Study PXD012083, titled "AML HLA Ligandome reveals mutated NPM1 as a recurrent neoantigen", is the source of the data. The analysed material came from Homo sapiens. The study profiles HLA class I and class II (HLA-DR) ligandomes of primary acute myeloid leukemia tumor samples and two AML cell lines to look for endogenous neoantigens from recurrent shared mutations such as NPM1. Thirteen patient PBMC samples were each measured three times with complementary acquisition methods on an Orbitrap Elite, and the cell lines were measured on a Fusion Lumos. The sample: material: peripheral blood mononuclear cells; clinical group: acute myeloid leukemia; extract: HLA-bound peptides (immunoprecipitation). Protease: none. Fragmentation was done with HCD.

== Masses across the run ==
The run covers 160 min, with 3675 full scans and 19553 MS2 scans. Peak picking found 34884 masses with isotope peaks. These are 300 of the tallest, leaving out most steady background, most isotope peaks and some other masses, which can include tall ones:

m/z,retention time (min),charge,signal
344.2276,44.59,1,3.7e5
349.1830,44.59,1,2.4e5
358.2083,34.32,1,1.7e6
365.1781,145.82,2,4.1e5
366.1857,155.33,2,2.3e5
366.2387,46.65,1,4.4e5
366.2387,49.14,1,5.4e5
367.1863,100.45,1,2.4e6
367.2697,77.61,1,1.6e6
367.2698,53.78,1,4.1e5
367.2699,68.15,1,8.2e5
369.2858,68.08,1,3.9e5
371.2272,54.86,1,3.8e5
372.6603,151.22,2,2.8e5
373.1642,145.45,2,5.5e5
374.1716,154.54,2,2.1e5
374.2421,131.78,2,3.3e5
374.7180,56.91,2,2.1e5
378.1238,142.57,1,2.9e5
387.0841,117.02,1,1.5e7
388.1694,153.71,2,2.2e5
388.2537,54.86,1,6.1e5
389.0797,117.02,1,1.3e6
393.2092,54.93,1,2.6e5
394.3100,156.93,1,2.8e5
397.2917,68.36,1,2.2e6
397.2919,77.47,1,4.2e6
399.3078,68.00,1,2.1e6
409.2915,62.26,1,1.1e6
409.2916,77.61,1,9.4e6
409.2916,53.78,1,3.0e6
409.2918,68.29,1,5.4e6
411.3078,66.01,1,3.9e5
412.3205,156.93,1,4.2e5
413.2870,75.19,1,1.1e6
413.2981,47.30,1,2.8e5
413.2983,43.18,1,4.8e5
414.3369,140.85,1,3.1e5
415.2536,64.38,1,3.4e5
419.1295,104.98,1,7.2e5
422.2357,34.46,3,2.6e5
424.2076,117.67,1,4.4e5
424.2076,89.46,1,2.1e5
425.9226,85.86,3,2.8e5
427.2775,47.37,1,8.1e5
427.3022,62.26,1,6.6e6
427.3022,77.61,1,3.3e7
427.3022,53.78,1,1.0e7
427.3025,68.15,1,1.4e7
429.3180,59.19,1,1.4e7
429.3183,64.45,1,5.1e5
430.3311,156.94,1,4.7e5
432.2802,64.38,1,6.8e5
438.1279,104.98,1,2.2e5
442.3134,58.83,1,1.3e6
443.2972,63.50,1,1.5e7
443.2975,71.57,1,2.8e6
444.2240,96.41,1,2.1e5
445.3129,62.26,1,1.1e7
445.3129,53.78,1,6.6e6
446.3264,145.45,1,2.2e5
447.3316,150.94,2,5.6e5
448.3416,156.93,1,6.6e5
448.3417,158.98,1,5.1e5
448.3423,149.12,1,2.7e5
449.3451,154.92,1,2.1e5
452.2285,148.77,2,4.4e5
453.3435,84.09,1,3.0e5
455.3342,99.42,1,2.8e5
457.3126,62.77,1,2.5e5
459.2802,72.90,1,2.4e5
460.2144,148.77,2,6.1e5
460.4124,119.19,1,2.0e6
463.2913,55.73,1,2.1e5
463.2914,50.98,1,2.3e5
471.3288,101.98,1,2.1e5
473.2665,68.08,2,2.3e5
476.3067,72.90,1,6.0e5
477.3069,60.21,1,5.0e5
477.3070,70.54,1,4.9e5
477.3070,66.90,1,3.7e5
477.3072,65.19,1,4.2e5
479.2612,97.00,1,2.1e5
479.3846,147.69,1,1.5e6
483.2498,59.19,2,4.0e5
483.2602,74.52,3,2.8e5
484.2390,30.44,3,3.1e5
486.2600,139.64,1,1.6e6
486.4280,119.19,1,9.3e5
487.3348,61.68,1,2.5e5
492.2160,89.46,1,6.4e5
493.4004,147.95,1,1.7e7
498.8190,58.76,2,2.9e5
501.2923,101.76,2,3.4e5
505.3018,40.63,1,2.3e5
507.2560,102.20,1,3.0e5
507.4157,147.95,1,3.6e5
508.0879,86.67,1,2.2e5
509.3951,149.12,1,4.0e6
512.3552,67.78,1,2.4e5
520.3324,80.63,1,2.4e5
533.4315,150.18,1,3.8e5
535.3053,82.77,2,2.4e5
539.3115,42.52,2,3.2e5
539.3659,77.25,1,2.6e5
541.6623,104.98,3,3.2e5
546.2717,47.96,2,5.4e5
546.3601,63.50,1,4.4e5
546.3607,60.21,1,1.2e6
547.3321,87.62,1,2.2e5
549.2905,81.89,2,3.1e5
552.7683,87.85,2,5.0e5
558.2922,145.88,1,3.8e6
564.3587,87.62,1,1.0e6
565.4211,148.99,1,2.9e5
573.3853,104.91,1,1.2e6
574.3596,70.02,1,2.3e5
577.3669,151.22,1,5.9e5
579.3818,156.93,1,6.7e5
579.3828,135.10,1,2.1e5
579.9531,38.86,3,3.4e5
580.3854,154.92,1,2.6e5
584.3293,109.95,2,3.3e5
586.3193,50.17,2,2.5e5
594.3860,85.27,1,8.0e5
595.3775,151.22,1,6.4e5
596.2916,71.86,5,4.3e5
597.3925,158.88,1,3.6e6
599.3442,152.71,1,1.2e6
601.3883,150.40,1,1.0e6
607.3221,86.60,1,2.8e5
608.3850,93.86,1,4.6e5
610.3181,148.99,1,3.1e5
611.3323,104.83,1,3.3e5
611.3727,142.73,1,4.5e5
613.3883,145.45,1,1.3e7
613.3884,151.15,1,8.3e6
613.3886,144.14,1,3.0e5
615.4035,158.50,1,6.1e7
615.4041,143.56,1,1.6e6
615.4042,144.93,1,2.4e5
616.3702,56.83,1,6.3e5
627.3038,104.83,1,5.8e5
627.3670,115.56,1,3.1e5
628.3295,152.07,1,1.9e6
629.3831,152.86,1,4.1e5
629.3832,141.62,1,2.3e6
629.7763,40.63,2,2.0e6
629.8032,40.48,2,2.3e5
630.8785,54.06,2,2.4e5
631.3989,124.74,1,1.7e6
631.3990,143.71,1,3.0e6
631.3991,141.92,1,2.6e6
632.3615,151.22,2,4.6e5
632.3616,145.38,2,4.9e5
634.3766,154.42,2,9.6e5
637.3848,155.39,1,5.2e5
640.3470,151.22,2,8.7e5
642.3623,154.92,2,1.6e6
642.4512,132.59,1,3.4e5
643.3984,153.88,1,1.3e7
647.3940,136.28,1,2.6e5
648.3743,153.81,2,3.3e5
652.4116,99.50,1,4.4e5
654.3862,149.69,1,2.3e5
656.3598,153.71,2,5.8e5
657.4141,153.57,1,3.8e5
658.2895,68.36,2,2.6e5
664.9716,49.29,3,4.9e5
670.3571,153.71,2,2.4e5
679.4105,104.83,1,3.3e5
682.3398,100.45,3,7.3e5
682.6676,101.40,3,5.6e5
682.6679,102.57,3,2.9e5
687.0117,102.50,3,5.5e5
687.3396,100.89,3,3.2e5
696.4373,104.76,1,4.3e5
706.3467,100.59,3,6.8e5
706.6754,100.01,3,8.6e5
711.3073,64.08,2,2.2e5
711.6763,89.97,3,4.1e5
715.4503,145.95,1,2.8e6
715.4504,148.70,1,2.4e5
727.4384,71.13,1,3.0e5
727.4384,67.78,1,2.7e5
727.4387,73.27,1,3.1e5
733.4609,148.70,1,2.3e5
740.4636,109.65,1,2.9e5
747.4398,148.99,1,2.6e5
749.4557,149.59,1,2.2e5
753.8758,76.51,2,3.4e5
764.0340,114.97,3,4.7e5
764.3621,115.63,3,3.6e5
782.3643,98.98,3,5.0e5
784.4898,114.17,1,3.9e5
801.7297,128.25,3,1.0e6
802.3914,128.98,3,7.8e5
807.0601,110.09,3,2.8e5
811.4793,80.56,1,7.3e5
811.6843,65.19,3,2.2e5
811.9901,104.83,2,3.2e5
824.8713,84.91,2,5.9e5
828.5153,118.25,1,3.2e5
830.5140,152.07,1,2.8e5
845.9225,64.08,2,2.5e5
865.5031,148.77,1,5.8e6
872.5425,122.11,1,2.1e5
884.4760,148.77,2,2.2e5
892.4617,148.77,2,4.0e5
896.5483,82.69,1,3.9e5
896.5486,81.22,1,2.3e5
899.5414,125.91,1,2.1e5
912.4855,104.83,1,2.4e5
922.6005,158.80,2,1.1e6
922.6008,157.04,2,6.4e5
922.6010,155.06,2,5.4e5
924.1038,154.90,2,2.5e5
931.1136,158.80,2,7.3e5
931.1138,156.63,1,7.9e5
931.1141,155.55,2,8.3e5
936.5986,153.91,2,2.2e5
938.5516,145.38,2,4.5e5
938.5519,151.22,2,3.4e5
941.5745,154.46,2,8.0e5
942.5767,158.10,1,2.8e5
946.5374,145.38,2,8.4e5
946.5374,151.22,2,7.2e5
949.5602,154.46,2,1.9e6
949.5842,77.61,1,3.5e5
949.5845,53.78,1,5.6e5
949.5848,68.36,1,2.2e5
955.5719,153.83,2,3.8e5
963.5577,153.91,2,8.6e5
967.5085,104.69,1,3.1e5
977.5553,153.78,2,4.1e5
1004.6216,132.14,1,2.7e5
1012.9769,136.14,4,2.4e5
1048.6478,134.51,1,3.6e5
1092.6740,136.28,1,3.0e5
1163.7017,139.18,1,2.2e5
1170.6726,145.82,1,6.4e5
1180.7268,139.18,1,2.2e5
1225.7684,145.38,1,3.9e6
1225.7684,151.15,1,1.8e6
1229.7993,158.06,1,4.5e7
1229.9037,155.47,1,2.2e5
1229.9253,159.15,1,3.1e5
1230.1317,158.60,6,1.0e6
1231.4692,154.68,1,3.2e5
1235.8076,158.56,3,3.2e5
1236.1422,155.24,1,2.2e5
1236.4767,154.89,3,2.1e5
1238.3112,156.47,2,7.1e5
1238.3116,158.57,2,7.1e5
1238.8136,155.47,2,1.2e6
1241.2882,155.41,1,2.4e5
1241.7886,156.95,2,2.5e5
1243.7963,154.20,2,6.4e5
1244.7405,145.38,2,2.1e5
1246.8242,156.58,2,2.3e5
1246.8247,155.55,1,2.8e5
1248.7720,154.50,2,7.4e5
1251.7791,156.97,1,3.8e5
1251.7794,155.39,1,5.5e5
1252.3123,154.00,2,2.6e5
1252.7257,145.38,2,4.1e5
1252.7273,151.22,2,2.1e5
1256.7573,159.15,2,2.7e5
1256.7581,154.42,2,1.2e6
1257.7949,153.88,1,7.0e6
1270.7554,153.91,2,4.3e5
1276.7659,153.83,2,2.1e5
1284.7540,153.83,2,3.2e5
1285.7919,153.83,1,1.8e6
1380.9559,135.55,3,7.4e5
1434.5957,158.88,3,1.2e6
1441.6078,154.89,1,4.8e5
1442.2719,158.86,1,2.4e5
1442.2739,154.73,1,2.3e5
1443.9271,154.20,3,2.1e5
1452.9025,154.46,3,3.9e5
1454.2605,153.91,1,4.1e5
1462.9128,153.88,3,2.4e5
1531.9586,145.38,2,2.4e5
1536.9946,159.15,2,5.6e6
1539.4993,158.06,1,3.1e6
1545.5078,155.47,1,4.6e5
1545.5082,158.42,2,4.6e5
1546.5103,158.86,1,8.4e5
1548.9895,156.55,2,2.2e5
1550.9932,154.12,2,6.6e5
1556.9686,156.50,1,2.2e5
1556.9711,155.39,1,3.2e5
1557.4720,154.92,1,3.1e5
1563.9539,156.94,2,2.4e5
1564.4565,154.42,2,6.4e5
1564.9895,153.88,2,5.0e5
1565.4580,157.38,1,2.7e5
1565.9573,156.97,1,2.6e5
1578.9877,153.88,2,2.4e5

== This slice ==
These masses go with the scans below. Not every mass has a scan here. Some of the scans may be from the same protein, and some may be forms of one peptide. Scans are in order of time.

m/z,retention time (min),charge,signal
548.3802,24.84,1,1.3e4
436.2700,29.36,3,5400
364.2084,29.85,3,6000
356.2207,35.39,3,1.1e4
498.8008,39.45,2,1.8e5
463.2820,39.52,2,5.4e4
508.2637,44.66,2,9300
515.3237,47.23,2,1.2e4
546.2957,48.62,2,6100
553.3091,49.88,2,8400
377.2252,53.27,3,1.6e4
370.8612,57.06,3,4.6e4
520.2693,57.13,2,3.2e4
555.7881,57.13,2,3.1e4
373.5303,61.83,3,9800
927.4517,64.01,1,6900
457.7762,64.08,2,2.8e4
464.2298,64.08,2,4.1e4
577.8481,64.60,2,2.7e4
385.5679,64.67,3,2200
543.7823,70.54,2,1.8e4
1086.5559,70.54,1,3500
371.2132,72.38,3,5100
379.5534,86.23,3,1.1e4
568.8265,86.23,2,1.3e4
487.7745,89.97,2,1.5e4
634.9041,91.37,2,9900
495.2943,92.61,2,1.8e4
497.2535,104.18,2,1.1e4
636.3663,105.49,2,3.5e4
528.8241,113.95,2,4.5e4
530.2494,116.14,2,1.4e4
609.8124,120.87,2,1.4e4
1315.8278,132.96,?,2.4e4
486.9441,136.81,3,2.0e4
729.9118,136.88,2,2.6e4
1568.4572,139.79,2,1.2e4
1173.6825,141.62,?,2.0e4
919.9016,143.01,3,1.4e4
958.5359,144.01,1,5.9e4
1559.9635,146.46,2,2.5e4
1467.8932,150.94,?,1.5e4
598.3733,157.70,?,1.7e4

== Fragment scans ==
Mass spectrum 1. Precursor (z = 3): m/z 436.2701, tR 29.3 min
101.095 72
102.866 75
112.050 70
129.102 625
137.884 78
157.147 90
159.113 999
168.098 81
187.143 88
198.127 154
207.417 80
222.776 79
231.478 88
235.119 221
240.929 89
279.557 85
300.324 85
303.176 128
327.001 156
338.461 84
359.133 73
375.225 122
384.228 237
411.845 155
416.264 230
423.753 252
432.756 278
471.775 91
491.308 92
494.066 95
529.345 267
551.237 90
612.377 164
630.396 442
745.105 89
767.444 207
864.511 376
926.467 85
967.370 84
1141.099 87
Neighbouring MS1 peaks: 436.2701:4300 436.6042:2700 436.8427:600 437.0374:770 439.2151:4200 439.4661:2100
ID: SVKKPHTLLQR 99%
Source protein: GMP synthase [glutamine-hydrolyzing] (GMPS, P49915)
Assignments: 159.113 (a2), 630.396 (y5), 864.511 (y7), 432.756 (y7^2), 529.345 (y4), 423.753 (y7-H2O^2), 384.228 (y6^2), 416.264 (y3), 235.119 (internal PH), 767.444 (y6), 612.377 (y5-H2O), 303.176 (y2), 375.225 (y6-H2O^2), 491.308 (internal KKPH)

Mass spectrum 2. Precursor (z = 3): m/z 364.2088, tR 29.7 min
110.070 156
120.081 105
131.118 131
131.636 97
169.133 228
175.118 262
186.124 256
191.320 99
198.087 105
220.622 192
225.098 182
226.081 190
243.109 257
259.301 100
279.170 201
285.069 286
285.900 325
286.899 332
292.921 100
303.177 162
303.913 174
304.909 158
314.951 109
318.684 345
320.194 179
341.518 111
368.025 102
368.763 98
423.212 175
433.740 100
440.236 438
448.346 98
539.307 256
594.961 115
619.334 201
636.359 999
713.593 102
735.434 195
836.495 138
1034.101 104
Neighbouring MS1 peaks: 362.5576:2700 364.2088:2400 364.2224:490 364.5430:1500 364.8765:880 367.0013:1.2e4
ID: IQNVPVHQR 99%
Source protein: Protein furry homolog-like (FRYL, O94915)
Assignments: 636.359 (y5), 440.236 (y3), 318.684 (y5^2), 175.118 (y1), 243.109 (internal QN), 539.307 (y4), 619.334 (y5-NH3), 735.434 (y6), 220.622 (y3^2), 423.212 (y3-NH3), 303.177 (y2), 110.070 (Imm-H)

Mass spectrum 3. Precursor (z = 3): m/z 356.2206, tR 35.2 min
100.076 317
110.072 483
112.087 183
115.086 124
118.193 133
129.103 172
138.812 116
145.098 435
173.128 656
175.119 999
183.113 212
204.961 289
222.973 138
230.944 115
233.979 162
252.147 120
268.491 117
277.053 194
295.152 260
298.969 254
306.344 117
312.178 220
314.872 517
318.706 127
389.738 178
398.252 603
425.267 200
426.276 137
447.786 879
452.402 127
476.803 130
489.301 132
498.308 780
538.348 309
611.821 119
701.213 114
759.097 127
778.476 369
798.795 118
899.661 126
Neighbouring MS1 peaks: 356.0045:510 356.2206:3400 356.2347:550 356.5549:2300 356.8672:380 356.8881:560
ID: ATVTRIIHR 99%
Source protein: MBT domain-containing protein 1 (MBTD1, Q05BQ5)
Assignments: 175.119 (y1), 447.786 (y7^2), 498.308 (y8^2), 398.252 (y6^2), 110.072 (Imm-H), 145.098 (a2), 778.476 (y6-NH3), 538.348 (y4), 295.152 (y2-NH3), 312.178 (y2), 425.267 (y3), 112.087 (Imm-R-NH3), 389.738 (y6-NH3^2), 489.301 (y8-H2O^2)

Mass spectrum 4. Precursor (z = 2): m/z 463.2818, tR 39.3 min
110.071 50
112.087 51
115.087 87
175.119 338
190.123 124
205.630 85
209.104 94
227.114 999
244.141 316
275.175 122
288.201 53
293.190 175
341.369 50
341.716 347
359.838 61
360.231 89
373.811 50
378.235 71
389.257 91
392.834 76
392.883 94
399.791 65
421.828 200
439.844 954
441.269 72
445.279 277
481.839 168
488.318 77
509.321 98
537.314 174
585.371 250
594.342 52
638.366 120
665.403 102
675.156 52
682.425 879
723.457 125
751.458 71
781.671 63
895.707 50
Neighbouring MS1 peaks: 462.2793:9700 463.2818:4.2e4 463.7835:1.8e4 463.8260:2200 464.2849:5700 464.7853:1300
ID: SRPPVTLR 98%
Source protein: Poly(rC)-binding protein 2 (PCBP2, Q15366) (or a close relative)
Assignments: 227.114 (b2-NH3), 682.425 (y6), 341.716 (y6^2), 175.119 (y1), 244.141 (b2), 585.371 (y5), 293.190 (y5^2), 537.314 (b5), 638.366 (b6), 665.403 (y6-NH3), 509.321 (a5), 488.318 (y4), 288.201 (y2), 112.087 (Imm-R-NH3)

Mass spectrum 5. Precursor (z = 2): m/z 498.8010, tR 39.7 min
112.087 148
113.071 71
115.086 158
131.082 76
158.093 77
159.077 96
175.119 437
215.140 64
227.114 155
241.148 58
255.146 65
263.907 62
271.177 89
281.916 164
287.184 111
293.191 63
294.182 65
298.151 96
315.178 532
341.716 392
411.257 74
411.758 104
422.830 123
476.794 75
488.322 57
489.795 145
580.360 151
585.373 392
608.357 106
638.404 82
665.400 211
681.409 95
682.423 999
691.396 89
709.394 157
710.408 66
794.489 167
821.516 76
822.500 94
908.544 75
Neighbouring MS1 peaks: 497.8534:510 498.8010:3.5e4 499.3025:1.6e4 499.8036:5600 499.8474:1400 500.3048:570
Relative to scan 4, this peptide measures about 71.04 Da heavier. The peaks in common include that scan's y1, y4, y5, y5^2, y6 and y6^2. Moved by the same mass: that scan's b2 to 315.178 (b3 here), b5 to 608.357 (b6 here), b6 to 709.394 (b7 here).
ID: ASRPPVTLR 99%
Source protein: Poly(rC)-binding protein 2 (PCBP2, Q15366) (or a close relative)
Assignments: 682.423 (y6), 315.178 (b3), 175.119 (y1), 341.716 (y6^2), 585.373 (y5), 665.400 (y6-NH3), 709.394 (b7), 580.360 (a6), 112.087 (Imm-R-NH3), 489.795 (prec-H2O^2), 287.184 (a3), 608.357 (b6), 298.151 (b3-NH3), 159.077 (b2), 681.409 (a7), 271.177 (y2-NH3), 691.396 (b7-H2O), 158.093 (y1-NH3), 131.082 (a2), 908.544 (y8-NH3), 411.257 (y7-NH3^2), 255.146 (b5^2), 294.182 (internal PPV), 215.140 (internal TL), 293.191 (y5^2), 488.322 (y4)

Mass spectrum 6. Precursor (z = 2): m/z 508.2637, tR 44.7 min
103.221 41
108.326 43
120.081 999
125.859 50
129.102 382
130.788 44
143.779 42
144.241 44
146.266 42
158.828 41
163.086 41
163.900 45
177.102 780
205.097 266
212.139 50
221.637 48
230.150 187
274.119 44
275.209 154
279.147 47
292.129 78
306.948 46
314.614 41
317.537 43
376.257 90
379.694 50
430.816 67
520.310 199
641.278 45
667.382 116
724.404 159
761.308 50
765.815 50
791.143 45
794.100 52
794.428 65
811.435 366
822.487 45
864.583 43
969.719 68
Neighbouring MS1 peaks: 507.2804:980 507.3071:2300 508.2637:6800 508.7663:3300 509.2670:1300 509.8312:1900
ID: GFSGFGSTKK 99%
Source protein: Zinc finger matrin-type protein 2 (ZMAT2, Q96NC0)
Assignments: 120.081 (Imm-F), 177.102 (a2), 129.102 (y1-H2O), 811.435 (y8), 205.097 (b2), 520.310 (y5), 230.150 (internal TK), 724.404 (y7), 275.209 (y2), 667.382 (y6), 376.257 (y3), 292.129 (b3), 212.139 (internal TK-H2O), 274.119 (b3-H2O)

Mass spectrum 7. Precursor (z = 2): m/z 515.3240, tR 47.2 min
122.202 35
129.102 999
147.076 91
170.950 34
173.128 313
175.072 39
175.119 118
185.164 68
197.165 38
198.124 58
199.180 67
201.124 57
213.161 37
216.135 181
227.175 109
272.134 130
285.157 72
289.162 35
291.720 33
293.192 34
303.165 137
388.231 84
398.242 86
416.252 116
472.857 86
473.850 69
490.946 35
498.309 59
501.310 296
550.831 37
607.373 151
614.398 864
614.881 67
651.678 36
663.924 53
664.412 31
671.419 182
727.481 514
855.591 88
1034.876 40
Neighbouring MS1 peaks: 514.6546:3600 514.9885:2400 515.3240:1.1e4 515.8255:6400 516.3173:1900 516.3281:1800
ID: SSKIIIVNR 99%
Source protein: 2-hydroxyacyl-CoA lyase 2 (ILVBL, A1L0T0)
Assignments: 614.398 (y5), 727.481 (y6), 501.310 (y4), 216.135 (internal SK), 303.165 (b3), 272.134 (y2-NH3), 175.119 (y1), 416.252 (b4), 227.175 (internal II), 147.076 (a2), 398.242 (b4-H2O), 388.231 (y3), 285.157 (b3-H2O), 185.164 (internal IV-CO), 199.180 (internal II-CO), 198.124 (internal SK-H2O), 175.072 (b2), 213.161 (internal IV), 289.162 (y2)

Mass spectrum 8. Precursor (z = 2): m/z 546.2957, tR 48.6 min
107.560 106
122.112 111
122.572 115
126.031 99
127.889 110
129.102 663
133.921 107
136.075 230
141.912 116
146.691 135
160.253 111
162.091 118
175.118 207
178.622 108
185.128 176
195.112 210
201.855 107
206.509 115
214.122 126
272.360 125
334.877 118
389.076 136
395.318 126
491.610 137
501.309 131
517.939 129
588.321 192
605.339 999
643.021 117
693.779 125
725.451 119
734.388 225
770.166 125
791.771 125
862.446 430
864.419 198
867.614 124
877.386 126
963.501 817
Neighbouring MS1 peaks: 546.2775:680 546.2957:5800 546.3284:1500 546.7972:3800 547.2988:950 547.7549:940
ID: KTQEPFSVR 99%
Source protein: mRNA-capping enzyme (RNGTT, O60942)
Assignments: 605.339 (y5), 963.501 (y8), 862.446 (y7), 734.388 (y6), 175.118 (y1), 588.321 (y5-NH3)

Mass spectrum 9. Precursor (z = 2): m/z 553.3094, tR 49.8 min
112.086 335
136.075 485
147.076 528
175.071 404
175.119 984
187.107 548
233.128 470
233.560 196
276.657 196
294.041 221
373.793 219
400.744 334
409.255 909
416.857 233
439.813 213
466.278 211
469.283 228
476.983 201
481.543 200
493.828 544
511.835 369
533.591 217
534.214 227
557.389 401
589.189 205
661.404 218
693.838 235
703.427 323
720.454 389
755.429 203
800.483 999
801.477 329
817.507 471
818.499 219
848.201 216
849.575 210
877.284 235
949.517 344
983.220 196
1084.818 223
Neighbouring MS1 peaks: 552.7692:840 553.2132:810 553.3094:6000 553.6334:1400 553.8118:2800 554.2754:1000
ID: SSNPYLIRR 95%
Source protein: Metastasis-associated protein MTA1 (MTA1, Q13330) (or a close relative)
Assignments: 800.483 (y6-NH3), 175.119 (y1), 409.255 (y6^2), 147.076 (a2), 136.075 (Imm-Y), 817.507 (y6), 175.071 (b2), 557.389 (y4), 720.454 (y5), 112.086 (Imm-R-NH3), 400.744 (y6-NH3^2), 703.427 (y5-NH3), 466.278 (y7^2)

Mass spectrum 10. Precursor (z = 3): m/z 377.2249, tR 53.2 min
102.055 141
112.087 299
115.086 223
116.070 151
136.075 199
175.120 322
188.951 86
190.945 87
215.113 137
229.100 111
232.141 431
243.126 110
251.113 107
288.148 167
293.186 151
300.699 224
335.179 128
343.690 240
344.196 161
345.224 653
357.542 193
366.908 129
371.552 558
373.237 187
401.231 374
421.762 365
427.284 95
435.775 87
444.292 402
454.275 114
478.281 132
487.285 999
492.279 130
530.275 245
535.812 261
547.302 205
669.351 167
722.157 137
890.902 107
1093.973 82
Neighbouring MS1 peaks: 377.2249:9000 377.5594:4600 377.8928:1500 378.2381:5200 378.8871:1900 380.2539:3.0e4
ID: RMLERVIGR 99%
Source protein: Phospholipid-transporting ATPase IF (ATP11B, Q9Y2G3)
Assignments: 487.285 (y8^2), 345.224 (y3), 371.552 (prec-NH3^3), 232.141 (y2), 444.292 (y4), 401.231 (b3), 421.762 (y7^2), 175.120 (y1), 112.087 (Imm-R-NH3), 530.275 (b4), 343.690 (b5^2), 300.699 (y5^2), 373.237 (a3), 288.148 (b2), 669.351 (b5-NH3), 102.055 (Imm-E), 215.113 (y2-NH3), 478.281 (b8^2), 335.179 (b5-NH3^2)

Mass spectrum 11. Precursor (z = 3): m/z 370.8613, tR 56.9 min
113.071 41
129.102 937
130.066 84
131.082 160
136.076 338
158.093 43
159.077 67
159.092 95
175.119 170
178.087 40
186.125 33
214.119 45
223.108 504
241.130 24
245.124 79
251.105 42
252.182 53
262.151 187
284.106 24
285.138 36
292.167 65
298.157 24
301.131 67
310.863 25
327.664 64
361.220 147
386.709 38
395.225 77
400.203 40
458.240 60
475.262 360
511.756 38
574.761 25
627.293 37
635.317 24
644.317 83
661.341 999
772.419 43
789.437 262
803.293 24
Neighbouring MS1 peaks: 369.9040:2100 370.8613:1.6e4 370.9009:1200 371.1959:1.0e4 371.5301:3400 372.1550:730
ID: ASYKWNVSR 99%
Source protein: Pre-mRNA-processing-splicing factor 8 (PRPF8, Q6P2Q9)
Assignments: 661.341 (y5), 223.108 (internal SY-CO), 475.262 (y4), 136.076 (Imm-Y), 789.437 (y6), 262.151 (y2), 175.119 (y1), 131.082 (a2), 361.220 (y3), 159.092 (Imm-W), 644.317 (y5-NH3), 245.124 (y2-NH3), 395.225 (y6^2), 159.077 (b2), 301.131 (internal WN), 292.167 (internal YK), 458.240 (y4-NH3), 214.119 (internal NV), 158.093 (y1-NH3), 251.105 (internal SY), 511.756 (y8-NH3^2), 386.709 (y6-NH3^2), 186.125 (internal NV-CO)

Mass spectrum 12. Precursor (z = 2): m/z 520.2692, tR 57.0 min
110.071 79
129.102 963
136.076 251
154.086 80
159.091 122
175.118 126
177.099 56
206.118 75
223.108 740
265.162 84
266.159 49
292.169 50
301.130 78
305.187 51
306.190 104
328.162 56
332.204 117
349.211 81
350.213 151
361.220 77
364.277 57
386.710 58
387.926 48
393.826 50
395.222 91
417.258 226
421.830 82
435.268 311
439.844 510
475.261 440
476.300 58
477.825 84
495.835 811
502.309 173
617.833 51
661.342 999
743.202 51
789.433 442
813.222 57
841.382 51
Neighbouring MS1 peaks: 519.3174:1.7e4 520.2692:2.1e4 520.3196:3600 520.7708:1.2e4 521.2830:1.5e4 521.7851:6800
Relative to scan 11, the neutral mass is about 71.04 Da lighter. The peaks in common include that scan's y1, y3, y4, y5, y6 and y6^2.
ID: SYKWNVSR 99%
Source protein: Pre-mRNA-processing-splicing factor 8 (PRPF8, Q6P2Q9)
Assignments: 661.342 (y5), 223.108 (a2), 789.433 (y6), 475.261 (y4), 136.076 (Imm-Y), 175.118 (y1), 159.091 (Imm-W), 395.222 (y6^2), 301.130 (internal WN), 361.220 (y3), 386.710 (y6-NH3^2)

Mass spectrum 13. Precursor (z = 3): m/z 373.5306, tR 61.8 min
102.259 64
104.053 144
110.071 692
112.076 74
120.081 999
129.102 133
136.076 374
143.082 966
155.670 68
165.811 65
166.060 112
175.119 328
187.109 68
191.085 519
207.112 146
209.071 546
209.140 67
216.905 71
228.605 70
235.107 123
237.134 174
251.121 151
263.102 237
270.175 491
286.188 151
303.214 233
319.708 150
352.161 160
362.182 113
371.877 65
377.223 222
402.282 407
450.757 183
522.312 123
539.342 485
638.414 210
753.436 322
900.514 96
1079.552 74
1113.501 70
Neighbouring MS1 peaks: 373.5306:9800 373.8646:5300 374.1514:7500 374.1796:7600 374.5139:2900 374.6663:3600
ID: SMFDVHVKR 99%
Source protein: Glycogen phosphorylase, brain form (PYGB, P11216)
Assignments: 120.081 (Imm-F), 110.071 (Imm-H), 191.085 (a2), 270.175 (y4^2), 539.342 (y4), 402.282 (y3), 175.119 (y1), 753.436 (y6), 263.102 (internal FD), 303.214 (y2), 377.223 (y6^2), 638.414 (y5), 450.757 (y7^2), 237.134 (internal VH), 352.161 (internal DVH), 286.188 (y2-NH3), 319.708 (y5^2), 104.053 (Imm-M), 522.312 (y4-NH3), 235.107 (internal FD-CO), 900.514 (y7), 209.140 (internal VH-CO)

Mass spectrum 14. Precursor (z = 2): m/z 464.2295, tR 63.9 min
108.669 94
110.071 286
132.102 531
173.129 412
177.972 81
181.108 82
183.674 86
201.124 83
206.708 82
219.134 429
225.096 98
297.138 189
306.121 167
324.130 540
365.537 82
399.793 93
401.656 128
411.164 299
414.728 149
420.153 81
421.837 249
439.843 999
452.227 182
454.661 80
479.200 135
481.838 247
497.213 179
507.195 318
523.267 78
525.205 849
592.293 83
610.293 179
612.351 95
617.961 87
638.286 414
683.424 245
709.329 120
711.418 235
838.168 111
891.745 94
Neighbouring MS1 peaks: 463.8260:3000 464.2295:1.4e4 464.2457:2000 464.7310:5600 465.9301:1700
ID: DAHSNLASI 99%
Source protein: UDP-N-acetylglucosamine--peptide N-acetylglucosaminyltransferase 110 kDa subunit (OGT, O15294)
Assignments: 525.205 (b5), 324.130 (b3), 132.102 (y1), 219.134 (y2), 638.286 (b6), 507.195 (b5-H2O), 411.164 (b4), 110.071 (Imm-H), 452.227 (internal HSNL), 610.293 (a6), 497.213 (a5), 306.121 (b3-H2O), 709.329 (b7), 225.096 (internal HS), 201.124 (y2-H2O)

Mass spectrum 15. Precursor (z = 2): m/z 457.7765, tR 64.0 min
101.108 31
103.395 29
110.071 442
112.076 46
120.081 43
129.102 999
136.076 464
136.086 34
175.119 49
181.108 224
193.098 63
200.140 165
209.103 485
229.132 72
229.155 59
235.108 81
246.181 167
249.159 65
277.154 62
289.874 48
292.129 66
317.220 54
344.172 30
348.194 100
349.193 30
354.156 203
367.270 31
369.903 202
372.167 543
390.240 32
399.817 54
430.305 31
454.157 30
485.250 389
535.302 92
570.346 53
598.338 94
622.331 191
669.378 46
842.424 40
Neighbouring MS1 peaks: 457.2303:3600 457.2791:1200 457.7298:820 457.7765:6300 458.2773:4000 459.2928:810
ID: HAYIIAKV 99%
Source protein: Receptor-type tyrosine-protein phosphatase C (PTPRC, P08575)
Assignments: 372.167 (b3), 209.103 (b2), 136.076 (Imm-Y), 110.071 (Imm-H), 485.250 (b4), 181.108 (a2), 354.156 (b3-H2O), 246.181 (y2), 200.140 (internal AK), 348.194 (internal AYI), 598.338 (b5), 235.108 (internal AY), 249.159 (internal YI-CO), 277.154 (internal YI), 229.155 (y2-NH3), 317.220 (y3), 669.378 (b6), 390.240 (internal YII), 101.108 (Imm-K), 430.305 (y4), 344.172 (a3)

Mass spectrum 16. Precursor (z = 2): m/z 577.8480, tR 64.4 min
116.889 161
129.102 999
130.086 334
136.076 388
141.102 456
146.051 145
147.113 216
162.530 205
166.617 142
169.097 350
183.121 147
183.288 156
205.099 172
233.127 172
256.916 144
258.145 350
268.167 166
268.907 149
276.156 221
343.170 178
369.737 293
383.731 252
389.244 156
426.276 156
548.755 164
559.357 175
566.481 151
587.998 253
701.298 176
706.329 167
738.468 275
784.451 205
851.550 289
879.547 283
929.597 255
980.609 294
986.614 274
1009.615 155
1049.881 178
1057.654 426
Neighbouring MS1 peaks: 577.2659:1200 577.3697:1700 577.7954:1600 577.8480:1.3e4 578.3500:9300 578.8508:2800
ID: PAVQRTLLEK 99%
Source protein: CD99 antigen (CD99, P14209)
Assignments: 129.102 (y1-H2O), 141.102 (a2), 1057.654 (y9), 169.097 (b2), 258.145 (y2-H2O), 130.086 (y1-NH3), 851.550 (a8), 879.547 (b8), 986.614 (y8), 383.731 (b7^2), 276.156 (y2), 147.113 (y1), 268.167 (b3), 389.244 (y3)

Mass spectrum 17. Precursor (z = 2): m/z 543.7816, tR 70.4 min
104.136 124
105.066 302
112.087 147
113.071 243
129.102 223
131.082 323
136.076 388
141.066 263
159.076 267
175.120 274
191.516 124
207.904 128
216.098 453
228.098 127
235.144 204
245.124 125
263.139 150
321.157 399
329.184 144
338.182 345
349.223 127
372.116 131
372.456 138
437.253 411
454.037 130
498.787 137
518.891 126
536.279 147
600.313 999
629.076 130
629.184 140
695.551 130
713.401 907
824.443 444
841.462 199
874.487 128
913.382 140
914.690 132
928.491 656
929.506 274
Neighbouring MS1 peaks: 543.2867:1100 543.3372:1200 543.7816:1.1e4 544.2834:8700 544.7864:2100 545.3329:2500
ID: GTSQLYVYR 99%
Source protein: Cleavage and polyadenylation specificity factor subunit 1 (CPSF1, Q10570)
Assignments: 600.313 (y4), 713.401 (y5), 928.491 (y7), 216.098 (internal SQ), 824.443 (y6-NH3), 437.253 (y3), 321.157 (y2-NH3), 136.076 (Imm-Y), 338.182 (y2), 131.082 (a2), 175.120 (y1), 159.076 (b2), 141.066 (b2-H2O), 235.144 (internal YV-CO), 841.462 (y6), 263.139 (internal YV), 112.087 (Imm-R-NH3), 329.184 (internal SQL), 228.098 (b3-H2O)

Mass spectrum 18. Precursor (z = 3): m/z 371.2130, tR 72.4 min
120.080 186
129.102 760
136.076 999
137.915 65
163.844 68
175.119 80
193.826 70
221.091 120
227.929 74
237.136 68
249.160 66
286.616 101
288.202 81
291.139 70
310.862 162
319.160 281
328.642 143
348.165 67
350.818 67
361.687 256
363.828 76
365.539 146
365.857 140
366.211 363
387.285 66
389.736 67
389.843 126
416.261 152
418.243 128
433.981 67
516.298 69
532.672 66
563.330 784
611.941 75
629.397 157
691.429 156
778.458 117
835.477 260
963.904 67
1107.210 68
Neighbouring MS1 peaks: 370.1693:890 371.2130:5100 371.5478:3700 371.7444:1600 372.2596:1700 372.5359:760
ID: IYGSKFQLR 99%
Source protein: Ribonuclease P protein subunit p29 (POP4, O95707)
Assignments: 136.076 (Imm-Y), 563.330 (y4), 835.477 (y7), 120.080 (Imm-F), 691.429 (y5), 416.261 (y3), 365.539 (prec-NH3^3), 418.243 (y7^2), 221.091 (internal YG), 778.458 (y6), 288.202 (y2), 175.119 (y1), 389.736 (y6^2), 249.160 (a2)

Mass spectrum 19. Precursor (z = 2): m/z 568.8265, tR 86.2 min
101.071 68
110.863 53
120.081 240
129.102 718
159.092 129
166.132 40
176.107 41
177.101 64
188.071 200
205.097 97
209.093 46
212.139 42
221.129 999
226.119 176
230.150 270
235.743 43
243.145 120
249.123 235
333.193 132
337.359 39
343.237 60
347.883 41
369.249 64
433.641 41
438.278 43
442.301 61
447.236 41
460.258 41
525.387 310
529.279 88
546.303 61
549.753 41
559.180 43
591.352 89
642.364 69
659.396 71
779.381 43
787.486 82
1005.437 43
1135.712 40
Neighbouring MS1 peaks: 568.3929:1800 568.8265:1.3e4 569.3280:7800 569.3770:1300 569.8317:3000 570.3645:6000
ID: TFTKIVNKW 99%
Source protein: Pre-mRNA-processing-splicing factor 8 (PRPF8, Q6P2Q9)
Assignments: 221.129 (a2), 230.150 (internal TK), 120.081 (Imm-F), 249.123 (b2), 333.193 (y2), 159.092 (Imm-W), 243.145 (internal NK), 205.097 (y1), 591.352 (b5), 529.279 (y4-NH3), 787.486 (y6), 659.396 (y5), 642.364 (y5-NH3), 442.301 (internal TKIV), 546.303 (y4), 343.237 (internal TKI), 212.139 (internal TK-H2O), 447.236 (y3), 460.258 (b4-H2O)

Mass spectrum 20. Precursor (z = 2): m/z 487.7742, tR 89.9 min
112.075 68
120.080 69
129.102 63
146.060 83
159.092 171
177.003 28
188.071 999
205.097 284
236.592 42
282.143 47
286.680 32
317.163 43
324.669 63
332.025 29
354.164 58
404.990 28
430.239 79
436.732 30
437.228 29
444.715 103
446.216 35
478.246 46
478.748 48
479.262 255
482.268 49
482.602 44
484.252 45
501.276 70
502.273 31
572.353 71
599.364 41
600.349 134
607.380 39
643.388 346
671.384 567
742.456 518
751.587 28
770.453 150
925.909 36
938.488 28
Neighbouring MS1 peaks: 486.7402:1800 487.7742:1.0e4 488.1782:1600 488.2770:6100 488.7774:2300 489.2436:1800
ID: SSVRAVAVW 99%
Source protein: tRNA (34-2'-O)-methyltransferase regulator WDR6 (WDR6, Q9NNW5)
Assignments: 671.384 (b7), 742.456 (a8), 643.388 (a7), 205.097 (y1), 479.262 (prec-NH3^2), 159.092 (Imm-W), 770.453 (b8), 600.349 (b6), 430.239 (b4), 572.353 (a6), 501.276 (b5), 484.252 (b5-NH3)

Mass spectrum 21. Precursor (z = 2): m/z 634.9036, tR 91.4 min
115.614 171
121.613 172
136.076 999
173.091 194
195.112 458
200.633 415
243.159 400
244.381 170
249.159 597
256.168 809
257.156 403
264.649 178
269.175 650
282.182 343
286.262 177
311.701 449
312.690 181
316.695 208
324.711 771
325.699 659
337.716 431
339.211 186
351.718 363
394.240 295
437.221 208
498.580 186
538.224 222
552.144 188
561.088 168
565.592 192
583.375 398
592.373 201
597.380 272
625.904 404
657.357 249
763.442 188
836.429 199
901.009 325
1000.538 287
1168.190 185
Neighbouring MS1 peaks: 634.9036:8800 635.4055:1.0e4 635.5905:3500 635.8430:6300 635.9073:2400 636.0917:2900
ID: no confident match

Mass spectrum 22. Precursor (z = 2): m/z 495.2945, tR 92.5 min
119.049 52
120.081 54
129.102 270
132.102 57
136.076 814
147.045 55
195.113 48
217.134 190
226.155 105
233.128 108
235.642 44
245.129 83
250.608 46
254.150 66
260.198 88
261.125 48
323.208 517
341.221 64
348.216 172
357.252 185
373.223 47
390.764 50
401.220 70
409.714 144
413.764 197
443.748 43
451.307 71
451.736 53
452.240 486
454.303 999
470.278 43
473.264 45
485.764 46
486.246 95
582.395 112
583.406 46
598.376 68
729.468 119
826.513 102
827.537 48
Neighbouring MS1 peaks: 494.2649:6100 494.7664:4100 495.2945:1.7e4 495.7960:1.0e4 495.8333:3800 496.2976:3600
ID: YPFKPPKI 99%
Source protein: Ubiquitin-conjugating enzyme E2 L3 (UBE2L3, P68036) (or a close relative)
Assignments: 454.303 (y4), 136.076 (Imm-Y), 323.208 (internal KPP), 413.764 (y7^2), 217.134 (internal PF-CO), 357.252 (y3), 729.468 (y6), 582.395 (y5), 233.128 (a2), 226.155 (internal KP), 826.513 (y7), 260.198 (y2), 245.129 (internal PF), 132.102 (y1), 120.081 (Imm-F), 261.125 (b2), 195.113 (internal PP), 373.223 (internal PFK), 470.278 (internal PFKP)

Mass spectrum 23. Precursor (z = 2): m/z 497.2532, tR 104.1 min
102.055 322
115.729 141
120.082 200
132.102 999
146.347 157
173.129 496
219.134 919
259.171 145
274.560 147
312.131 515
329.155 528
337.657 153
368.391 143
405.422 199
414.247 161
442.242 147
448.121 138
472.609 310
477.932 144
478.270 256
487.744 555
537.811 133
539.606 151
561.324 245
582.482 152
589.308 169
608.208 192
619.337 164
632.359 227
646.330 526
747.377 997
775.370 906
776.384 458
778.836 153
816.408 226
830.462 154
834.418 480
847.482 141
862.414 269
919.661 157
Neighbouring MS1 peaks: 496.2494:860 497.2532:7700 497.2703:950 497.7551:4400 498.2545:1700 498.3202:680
ID: DGRIFGESI 99%
Source protein: Nucleoporin NUP35 (NUP35, Q8NFH5)
Assignments: 132.102 (y1), 747.377 (a7), 219.134 (y2), 775.370 (b7), 329.155 (b3), 646.330 (b6), 312.131 (b3-NH3), 102.055 (Imm-E), 862.414 (b8), 120.082 (Imm-F), 589.308 (b5), 414.247 (a4), 442.242 (b4)

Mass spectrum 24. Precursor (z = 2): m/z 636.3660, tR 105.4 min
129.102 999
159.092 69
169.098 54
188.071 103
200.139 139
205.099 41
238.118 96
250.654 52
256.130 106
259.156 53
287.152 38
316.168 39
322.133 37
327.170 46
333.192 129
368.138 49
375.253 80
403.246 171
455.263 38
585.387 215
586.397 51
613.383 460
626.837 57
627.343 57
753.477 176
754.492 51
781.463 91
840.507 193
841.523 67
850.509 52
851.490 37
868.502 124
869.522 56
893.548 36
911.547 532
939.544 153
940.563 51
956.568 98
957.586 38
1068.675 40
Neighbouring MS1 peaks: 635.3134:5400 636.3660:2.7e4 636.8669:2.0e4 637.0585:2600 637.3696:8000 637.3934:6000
ID: RFVPLPASAKW 99%
Source protein: Tapasin (TAPBP, O15533)
Assignments: 911.547 (a9), 613.383 (b5), 585.387 (a5), 840.507 (a8), 403.246 (b3), 939.544 (b9), 333.192 (y2), 868.502 (b8), 256.130 (internal PAS), 238.118 (internal PAS-H2O), 375.253 (a3), 159.092 (Imm-W), 205.099 (y1), 316.168 (y2-NH3), 287.152 (b2-NH3), 455.263 (internal PASAK)

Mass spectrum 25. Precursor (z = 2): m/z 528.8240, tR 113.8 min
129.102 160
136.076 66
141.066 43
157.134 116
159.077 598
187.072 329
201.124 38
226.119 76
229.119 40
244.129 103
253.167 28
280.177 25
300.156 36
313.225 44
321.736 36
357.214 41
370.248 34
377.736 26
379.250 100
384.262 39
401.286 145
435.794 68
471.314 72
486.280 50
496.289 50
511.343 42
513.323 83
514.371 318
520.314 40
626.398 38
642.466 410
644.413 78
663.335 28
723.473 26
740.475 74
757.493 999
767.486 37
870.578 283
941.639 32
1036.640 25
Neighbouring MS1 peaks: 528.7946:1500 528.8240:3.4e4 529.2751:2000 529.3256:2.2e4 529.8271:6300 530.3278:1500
ID: DALDKIRLI 99%
Source protein: Endoplasmin (HSP90B1, P14625)
Assignments: 757.493 (y6), 159.077 (a2), 642.466 (y5), 187.072 (b2), 514.371 (y4), 870.578 (y7), 401.286 (y3), 244.129 (internal DK), 379.250 (y6^2), 471.314 (y8^2), 435.794 (y7^2), 313.225 (y5-NH3^2), 357.214 (internal LDK), 229.119 (internal LD), 520.314 (prec-NH3^2), 384.262 (y3-NH3), 201.124 (internal LD-CO), 321.736 (y5^2), 300.156 (b3), 370.248 (y6-H2O^2)

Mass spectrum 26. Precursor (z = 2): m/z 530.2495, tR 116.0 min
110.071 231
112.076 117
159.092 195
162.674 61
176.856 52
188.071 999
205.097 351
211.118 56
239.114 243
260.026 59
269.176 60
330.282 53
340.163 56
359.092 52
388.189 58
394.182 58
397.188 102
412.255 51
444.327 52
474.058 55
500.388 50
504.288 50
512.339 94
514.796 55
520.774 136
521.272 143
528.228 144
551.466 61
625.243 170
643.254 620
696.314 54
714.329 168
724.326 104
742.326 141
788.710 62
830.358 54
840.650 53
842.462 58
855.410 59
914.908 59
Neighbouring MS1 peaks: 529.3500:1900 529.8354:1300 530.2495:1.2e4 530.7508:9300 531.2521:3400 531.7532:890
ID: HTTGMDVLW 99%
Source protein: UDP-N-acetylglucosamine--peptide N-acetylglucosaminyltransferase 110 kDa subunit (OGT, O15294)
Assignments: 643.254 (b6), 205.097 (y1), 239.114 (b2), 110.071 (Imm-H), 159.092 (Imm-W), 625.243 (b6-H2O), 714.329 (a7), 528.228 (b5), 742.326 (b7), 724.326 (b7-H2O), 397.188 (b4), 855.410 (b8), 340.163 (b3), 211.118 (a2)

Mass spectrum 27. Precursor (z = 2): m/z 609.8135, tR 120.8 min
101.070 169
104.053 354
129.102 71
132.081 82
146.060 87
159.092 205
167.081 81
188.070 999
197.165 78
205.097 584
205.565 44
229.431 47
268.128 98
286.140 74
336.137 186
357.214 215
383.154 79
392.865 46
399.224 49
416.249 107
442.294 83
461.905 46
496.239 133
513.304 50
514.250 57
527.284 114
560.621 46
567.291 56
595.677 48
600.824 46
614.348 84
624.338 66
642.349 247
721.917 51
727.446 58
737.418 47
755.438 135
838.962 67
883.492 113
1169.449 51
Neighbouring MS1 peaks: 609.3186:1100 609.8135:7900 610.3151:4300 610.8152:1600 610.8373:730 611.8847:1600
ID: KIDPSTLQMW 99%
Source protein: UDP-N-acetylglucosamine--peptide N-acetylglucosaminyltransferase 110 kDa subunit (OGT, O15294)
Assignments: 205.097 (y1), 104.053 (Imm-M), 642.349 (b6), 357.214 (b3), 159.092 (Imm-W), 336.137 (y2), 101.070 (Imm-Q), 755.438 (b7), 527.284 (internal PSTLQ), 883.492 (b8), 268.128 (internal PST-H2O), 614.348 (a6), 286.140 (internal PST), 624.338 (b6-H2O), 399.224 (internal PSTL), 737.418 (b7-H2O)

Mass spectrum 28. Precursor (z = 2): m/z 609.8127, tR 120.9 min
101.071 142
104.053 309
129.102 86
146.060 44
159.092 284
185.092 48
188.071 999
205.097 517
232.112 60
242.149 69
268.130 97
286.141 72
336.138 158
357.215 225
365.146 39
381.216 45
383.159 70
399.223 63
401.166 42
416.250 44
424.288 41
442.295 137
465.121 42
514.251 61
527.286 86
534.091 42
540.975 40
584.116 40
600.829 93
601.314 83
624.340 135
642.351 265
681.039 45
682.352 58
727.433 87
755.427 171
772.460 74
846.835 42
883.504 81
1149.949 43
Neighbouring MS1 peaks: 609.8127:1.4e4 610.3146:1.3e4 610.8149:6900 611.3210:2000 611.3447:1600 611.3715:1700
The same precursor as scan 27 and at about the same time. The peaks in common include that scan's b3, b6, b7, b8, y1 and y2.
ID: KIDPSTLQMW 99%
Source protein: UDP-N-acetylglucosamine--peptide N-acetylglucosaminyltransferase 110 kDa subunit (OGT, O15294)
Assignments: 205.097 (y1), 104.053 (Imm-M), 159.092 (Imm-W), 642.351 (b6), 357.215 (b3), 755.427 (b7), 336.138 (y2), 101.071 (Imm-Q), 624.340 (b6-H2O), 268.130 (internal PST-H2O), 727.433 (a7), 527.286 (internal PSTLQ), 883.504 (b8), 286.141 (internal PST), 242.149 (internal LQ), 399.223 (internal PSTL), 185.092 (internal PS), 401.166 (internal DPST)

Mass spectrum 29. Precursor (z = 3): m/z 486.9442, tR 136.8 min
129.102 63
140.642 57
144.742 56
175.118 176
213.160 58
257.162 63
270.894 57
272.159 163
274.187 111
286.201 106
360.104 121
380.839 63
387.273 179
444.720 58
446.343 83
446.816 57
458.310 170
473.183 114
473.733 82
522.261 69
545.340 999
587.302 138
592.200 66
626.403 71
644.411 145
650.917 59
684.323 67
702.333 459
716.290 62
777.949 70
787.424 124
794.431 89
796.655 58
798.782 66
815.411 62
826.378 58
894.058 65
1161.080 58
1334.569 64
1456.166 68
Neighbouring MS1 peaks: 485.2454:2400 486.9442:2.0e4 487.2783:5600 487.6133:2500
ID: KTIEDDLVSALVR 99%
Source protein: Pseudouridylate synthase 1 homolog (PUS1, Q9Y606)
Assignments: 545.340 (y5), 702.333 (b6), 387.273 (y3), 175.118 (y1), 458.310 (y4), 272.159 (internal SAL), 644.411 (y6), 587.302 (b5), 787.424 (a7), 360.104 (internal EDD), 274.187 (y2), 626.403 (y6-H2O), 684.323 (b6-H2O), 257.162 (y2-NH3), 815.411 (b7), 213.160 (internal LV)

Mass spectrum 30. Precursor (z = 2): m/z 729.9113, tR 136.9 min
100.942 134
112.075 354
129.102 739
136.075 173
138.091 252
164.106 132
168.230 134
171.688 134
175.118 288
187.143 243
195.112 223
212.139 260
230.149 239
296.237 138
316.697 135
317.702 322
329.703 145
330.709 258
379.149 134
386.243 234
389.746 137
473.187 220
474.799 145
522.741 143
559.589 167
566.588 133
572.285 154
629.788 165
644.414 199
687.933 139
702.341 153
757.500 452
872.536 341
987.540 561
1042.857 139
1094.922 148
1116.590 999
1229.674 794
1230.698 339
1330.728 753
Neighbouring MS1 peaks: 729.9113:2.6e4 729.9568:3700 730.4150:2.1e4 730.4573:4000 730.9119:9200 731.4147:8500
Same neutral mass as scan 29, at another charge and at about the same time. The peaks in common include scan 29's b6, y1 and y6.
ID: KTIEDDLVSALVR 99%
Source protein: Pseudouridylate synthase 1 homolog (PUS1, Q9Y606)
Assignments: 1116.590 (y10), 1229.674 (y11), 1330.728 (y12), 987.540 (y9), 757.500 (y7), 872.536 (y8), 175.118 (y1), 212.139 (b2-H2O), 230.149 (b2), 473.187 (internal IEDD), 644.414 (y6), 702.341 (b6)

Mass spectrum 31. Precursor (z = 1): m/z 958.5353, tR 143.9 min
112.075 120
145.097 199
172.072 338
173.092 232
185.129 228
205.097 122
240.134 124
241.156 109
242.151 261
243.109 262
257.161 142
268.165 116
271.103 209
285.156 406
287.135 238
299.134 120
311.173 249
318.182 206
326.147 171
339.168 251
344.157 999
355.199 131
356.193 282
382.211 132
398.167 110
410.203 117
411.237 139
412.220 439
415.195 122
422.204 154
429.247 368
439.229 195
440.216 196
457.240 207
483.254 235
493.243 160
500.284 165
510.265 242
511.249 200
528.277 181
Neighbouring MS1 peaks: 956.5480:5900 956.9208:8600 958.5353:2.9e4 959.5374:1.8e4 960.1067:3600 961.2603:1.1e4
ID: TANGIALLW 99%
Source protein: Pre-mRNA-processing-splicing factor 8 (PRPF8, Q6P2Q9)
Assignments: 344.157 (b4), 285.156 (internal NGI), 429.247 (a5), 356.193 (internal ANGI), 243.109 (internal ANG), 242.151 (internal GIA), 510.265 (b6-H2O), 287.135 (b3), 173.092 (b2), 457.240 (b5), 318.182 (y2), 511.249 (b6-NH3), 145.097 (a2), 440.216 (b5-NH3), 439.229 (b5-H2O), 528.277 (b6), 326.147 (b4-H2O), 500.284 (a6), 205.097 (y1)

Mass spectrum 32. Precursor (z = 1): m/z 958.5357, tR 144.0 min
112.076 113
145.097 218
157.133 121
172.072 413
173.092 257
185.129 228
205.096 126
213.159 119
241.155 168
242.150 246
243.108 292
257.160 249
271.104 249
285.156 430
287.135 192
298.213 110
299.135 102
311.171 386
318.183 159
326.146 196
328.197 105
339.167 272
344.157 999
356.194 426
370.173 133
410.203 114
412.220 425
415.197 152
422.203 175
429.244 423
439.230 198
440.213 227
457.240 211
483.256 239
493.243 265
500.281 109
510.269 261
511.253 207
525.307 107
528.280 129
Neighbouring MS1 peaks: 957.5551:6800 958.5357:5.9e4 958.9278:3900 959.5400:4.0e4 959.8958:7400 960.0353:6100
The same precursor as scan 31 and at about the same time. Shared peaks include that scan's b2, b3, b4, b5, b6, y1 and y2.
ID: TANGIALLW 99%
Source protein: Pre-mRNA-processing-splicing factor 8 (PRPF8, Q6P2Q9)
Assignments: 344.157 (b4), 285.156 (internal NGI), 356.194 (internal ANGI), 429.244 (a5), 243.108 (internal ANG), 510.269 (b6-H2O), 173.092 (b2), 242.150 (internal GIA), 440.213 (b5-NH3), 145.097 (a2), 457.240 (b5), 511.253 (b6-NH3), 439.230 (b5-H2O), 326.146 (b4-H2O), 287.135 (b3), 318.183 (y2), 528.280 (b6), 205.096 (y1), 298.213 (internal IAL), 500.281 (a6)

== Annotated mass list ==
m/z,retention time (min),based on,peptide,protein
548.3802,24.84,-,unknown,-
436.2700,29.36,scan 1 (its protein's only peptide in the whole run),SVKKPHTLLQR,GMPS (rests on one peptide)
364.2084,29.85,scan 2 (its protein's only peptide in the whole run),IQNVPVHQR,FRYL (rests on one peptide)
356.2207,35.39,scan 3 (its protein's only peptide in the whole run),ATVTRIIHR,MBTD1 (rests on one peptide)
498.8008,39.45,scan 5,ASRPPVTLR,PCBP2 (or a close relative)
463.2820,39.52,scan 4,SRPPVTLR,PCBP2 (or a close relative)
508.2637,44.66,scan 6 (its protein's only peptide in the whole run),GFSGFGSTKK,ZMAT2 (rests on one peptide)
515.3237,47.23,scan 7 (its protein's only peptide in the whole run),SSKIIIVNR,ILVBL (rests on one peptide)
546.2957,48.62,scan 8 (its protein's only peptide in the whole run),KTQEPFSVR,RNGTT (rests on one peptide)
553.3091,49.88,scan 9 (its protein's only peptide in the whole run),SSNPYLIRR,MTA1 (or a close relative) (rests on one peptide)
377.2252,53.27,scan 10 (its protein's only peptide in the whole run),RMLERVIGR,ATP11B (rests on one peptide)
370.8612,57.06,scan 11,ASYKWNVSR,PRPF8
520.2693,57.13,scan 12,SYKWNVSR,PRPF8
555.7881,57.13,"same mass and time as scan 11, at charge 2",ASYKWNVSR,PRPF8
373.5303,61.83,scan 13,SMFDVHVKR,PYGB
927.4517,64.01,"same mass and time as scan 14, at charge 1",DAHSNLASI,OGT
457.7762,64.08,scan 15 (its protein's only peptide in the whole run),HAYIIAKV,PTPRC (rests on one peptide)
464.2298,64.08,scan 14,DAHSNLASI,OGT
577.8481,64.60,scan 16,PAVQRTLLEK,CD99
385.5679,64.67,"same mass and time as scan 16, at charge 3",PAVQRTLLEK,CD99
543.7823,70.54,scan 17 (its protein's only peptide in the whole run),GTSQLYVYR,CPSF1 (rests on one peptide)
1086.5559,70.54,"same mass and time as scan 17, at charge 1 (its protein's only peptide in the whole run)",GTSQLYVYR,CPSF1 (rests on one peptide)
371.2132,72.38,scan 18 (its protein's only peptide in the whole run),IYGSKFQLR,POP4 (rests on one peptide)
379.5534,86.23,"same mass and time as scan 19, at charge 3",TFTKIVNKW,PRPF8
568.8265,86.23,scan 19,TFTKIVNKW,PRPF8
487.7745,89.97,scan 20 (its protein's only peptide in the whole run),SSVRAVAVW,WDR6 (rests on one peptide)
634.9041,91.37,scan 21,unknown,-
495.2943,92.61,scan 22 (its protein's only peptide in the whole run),YPFKPPKI,UBE2L3 (or a close relative) (rests on one peptide)
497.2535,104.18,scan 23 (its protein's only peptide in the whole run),DGRIFGESI,NUP35 (rests on one peptide)
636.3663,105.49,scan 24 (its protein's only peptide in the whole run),RFVPLPASAKW,TAPBP (rests on one peptide)
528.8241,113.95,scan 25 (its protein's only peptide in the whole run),DALDKIRLI,HSP90B1 (rests on one peptide)
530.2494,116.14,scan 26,HTTGMDVLW,OGT
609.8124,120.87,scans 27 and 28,KIDPSTLQMW,OGT
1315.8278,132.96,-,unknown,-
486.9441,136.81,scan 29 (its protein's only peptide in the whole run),KTIEDDLVSALVR,PUS1 (rests on one peptide)
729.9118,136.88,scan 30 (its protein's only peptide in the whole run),KTIEDDLVSALVR,PUS1 (rests on one peptide)
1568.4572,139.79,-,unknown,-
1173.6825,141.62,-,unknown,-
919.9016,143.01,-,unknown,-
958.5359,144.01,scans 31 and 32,TANGIALLW,PRPF8
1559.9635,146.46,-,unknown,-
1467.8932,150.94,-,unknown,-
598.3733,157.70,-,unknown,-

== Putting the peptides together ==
- Scans 4 and 5: 2 peptides of Poly(rC)-binding protein 2 (PCBP2, Q15366). These scans cover residues 93-101 of its 365 residues. Each could also come from a close relative.
- Scans 11, 12, 19, 31 and 32: 4 peptides of Pre-mRNA-processing-splicing factor 8 (PRPF8, Q6P2Q9). These scans cover residues 398-406, 1255-1263 and 1633-1641 of its 2335 residues.
- Scans 14, 26, 27 and 28: 3 peptides of UDP-N-acetylglucosamine--peptide N-acetylglucosaminyltransferase 110 kDa subunit (OGT, O15294). These scans cover residues 430-438, 852-861 and 930-938 of its 1046 residues.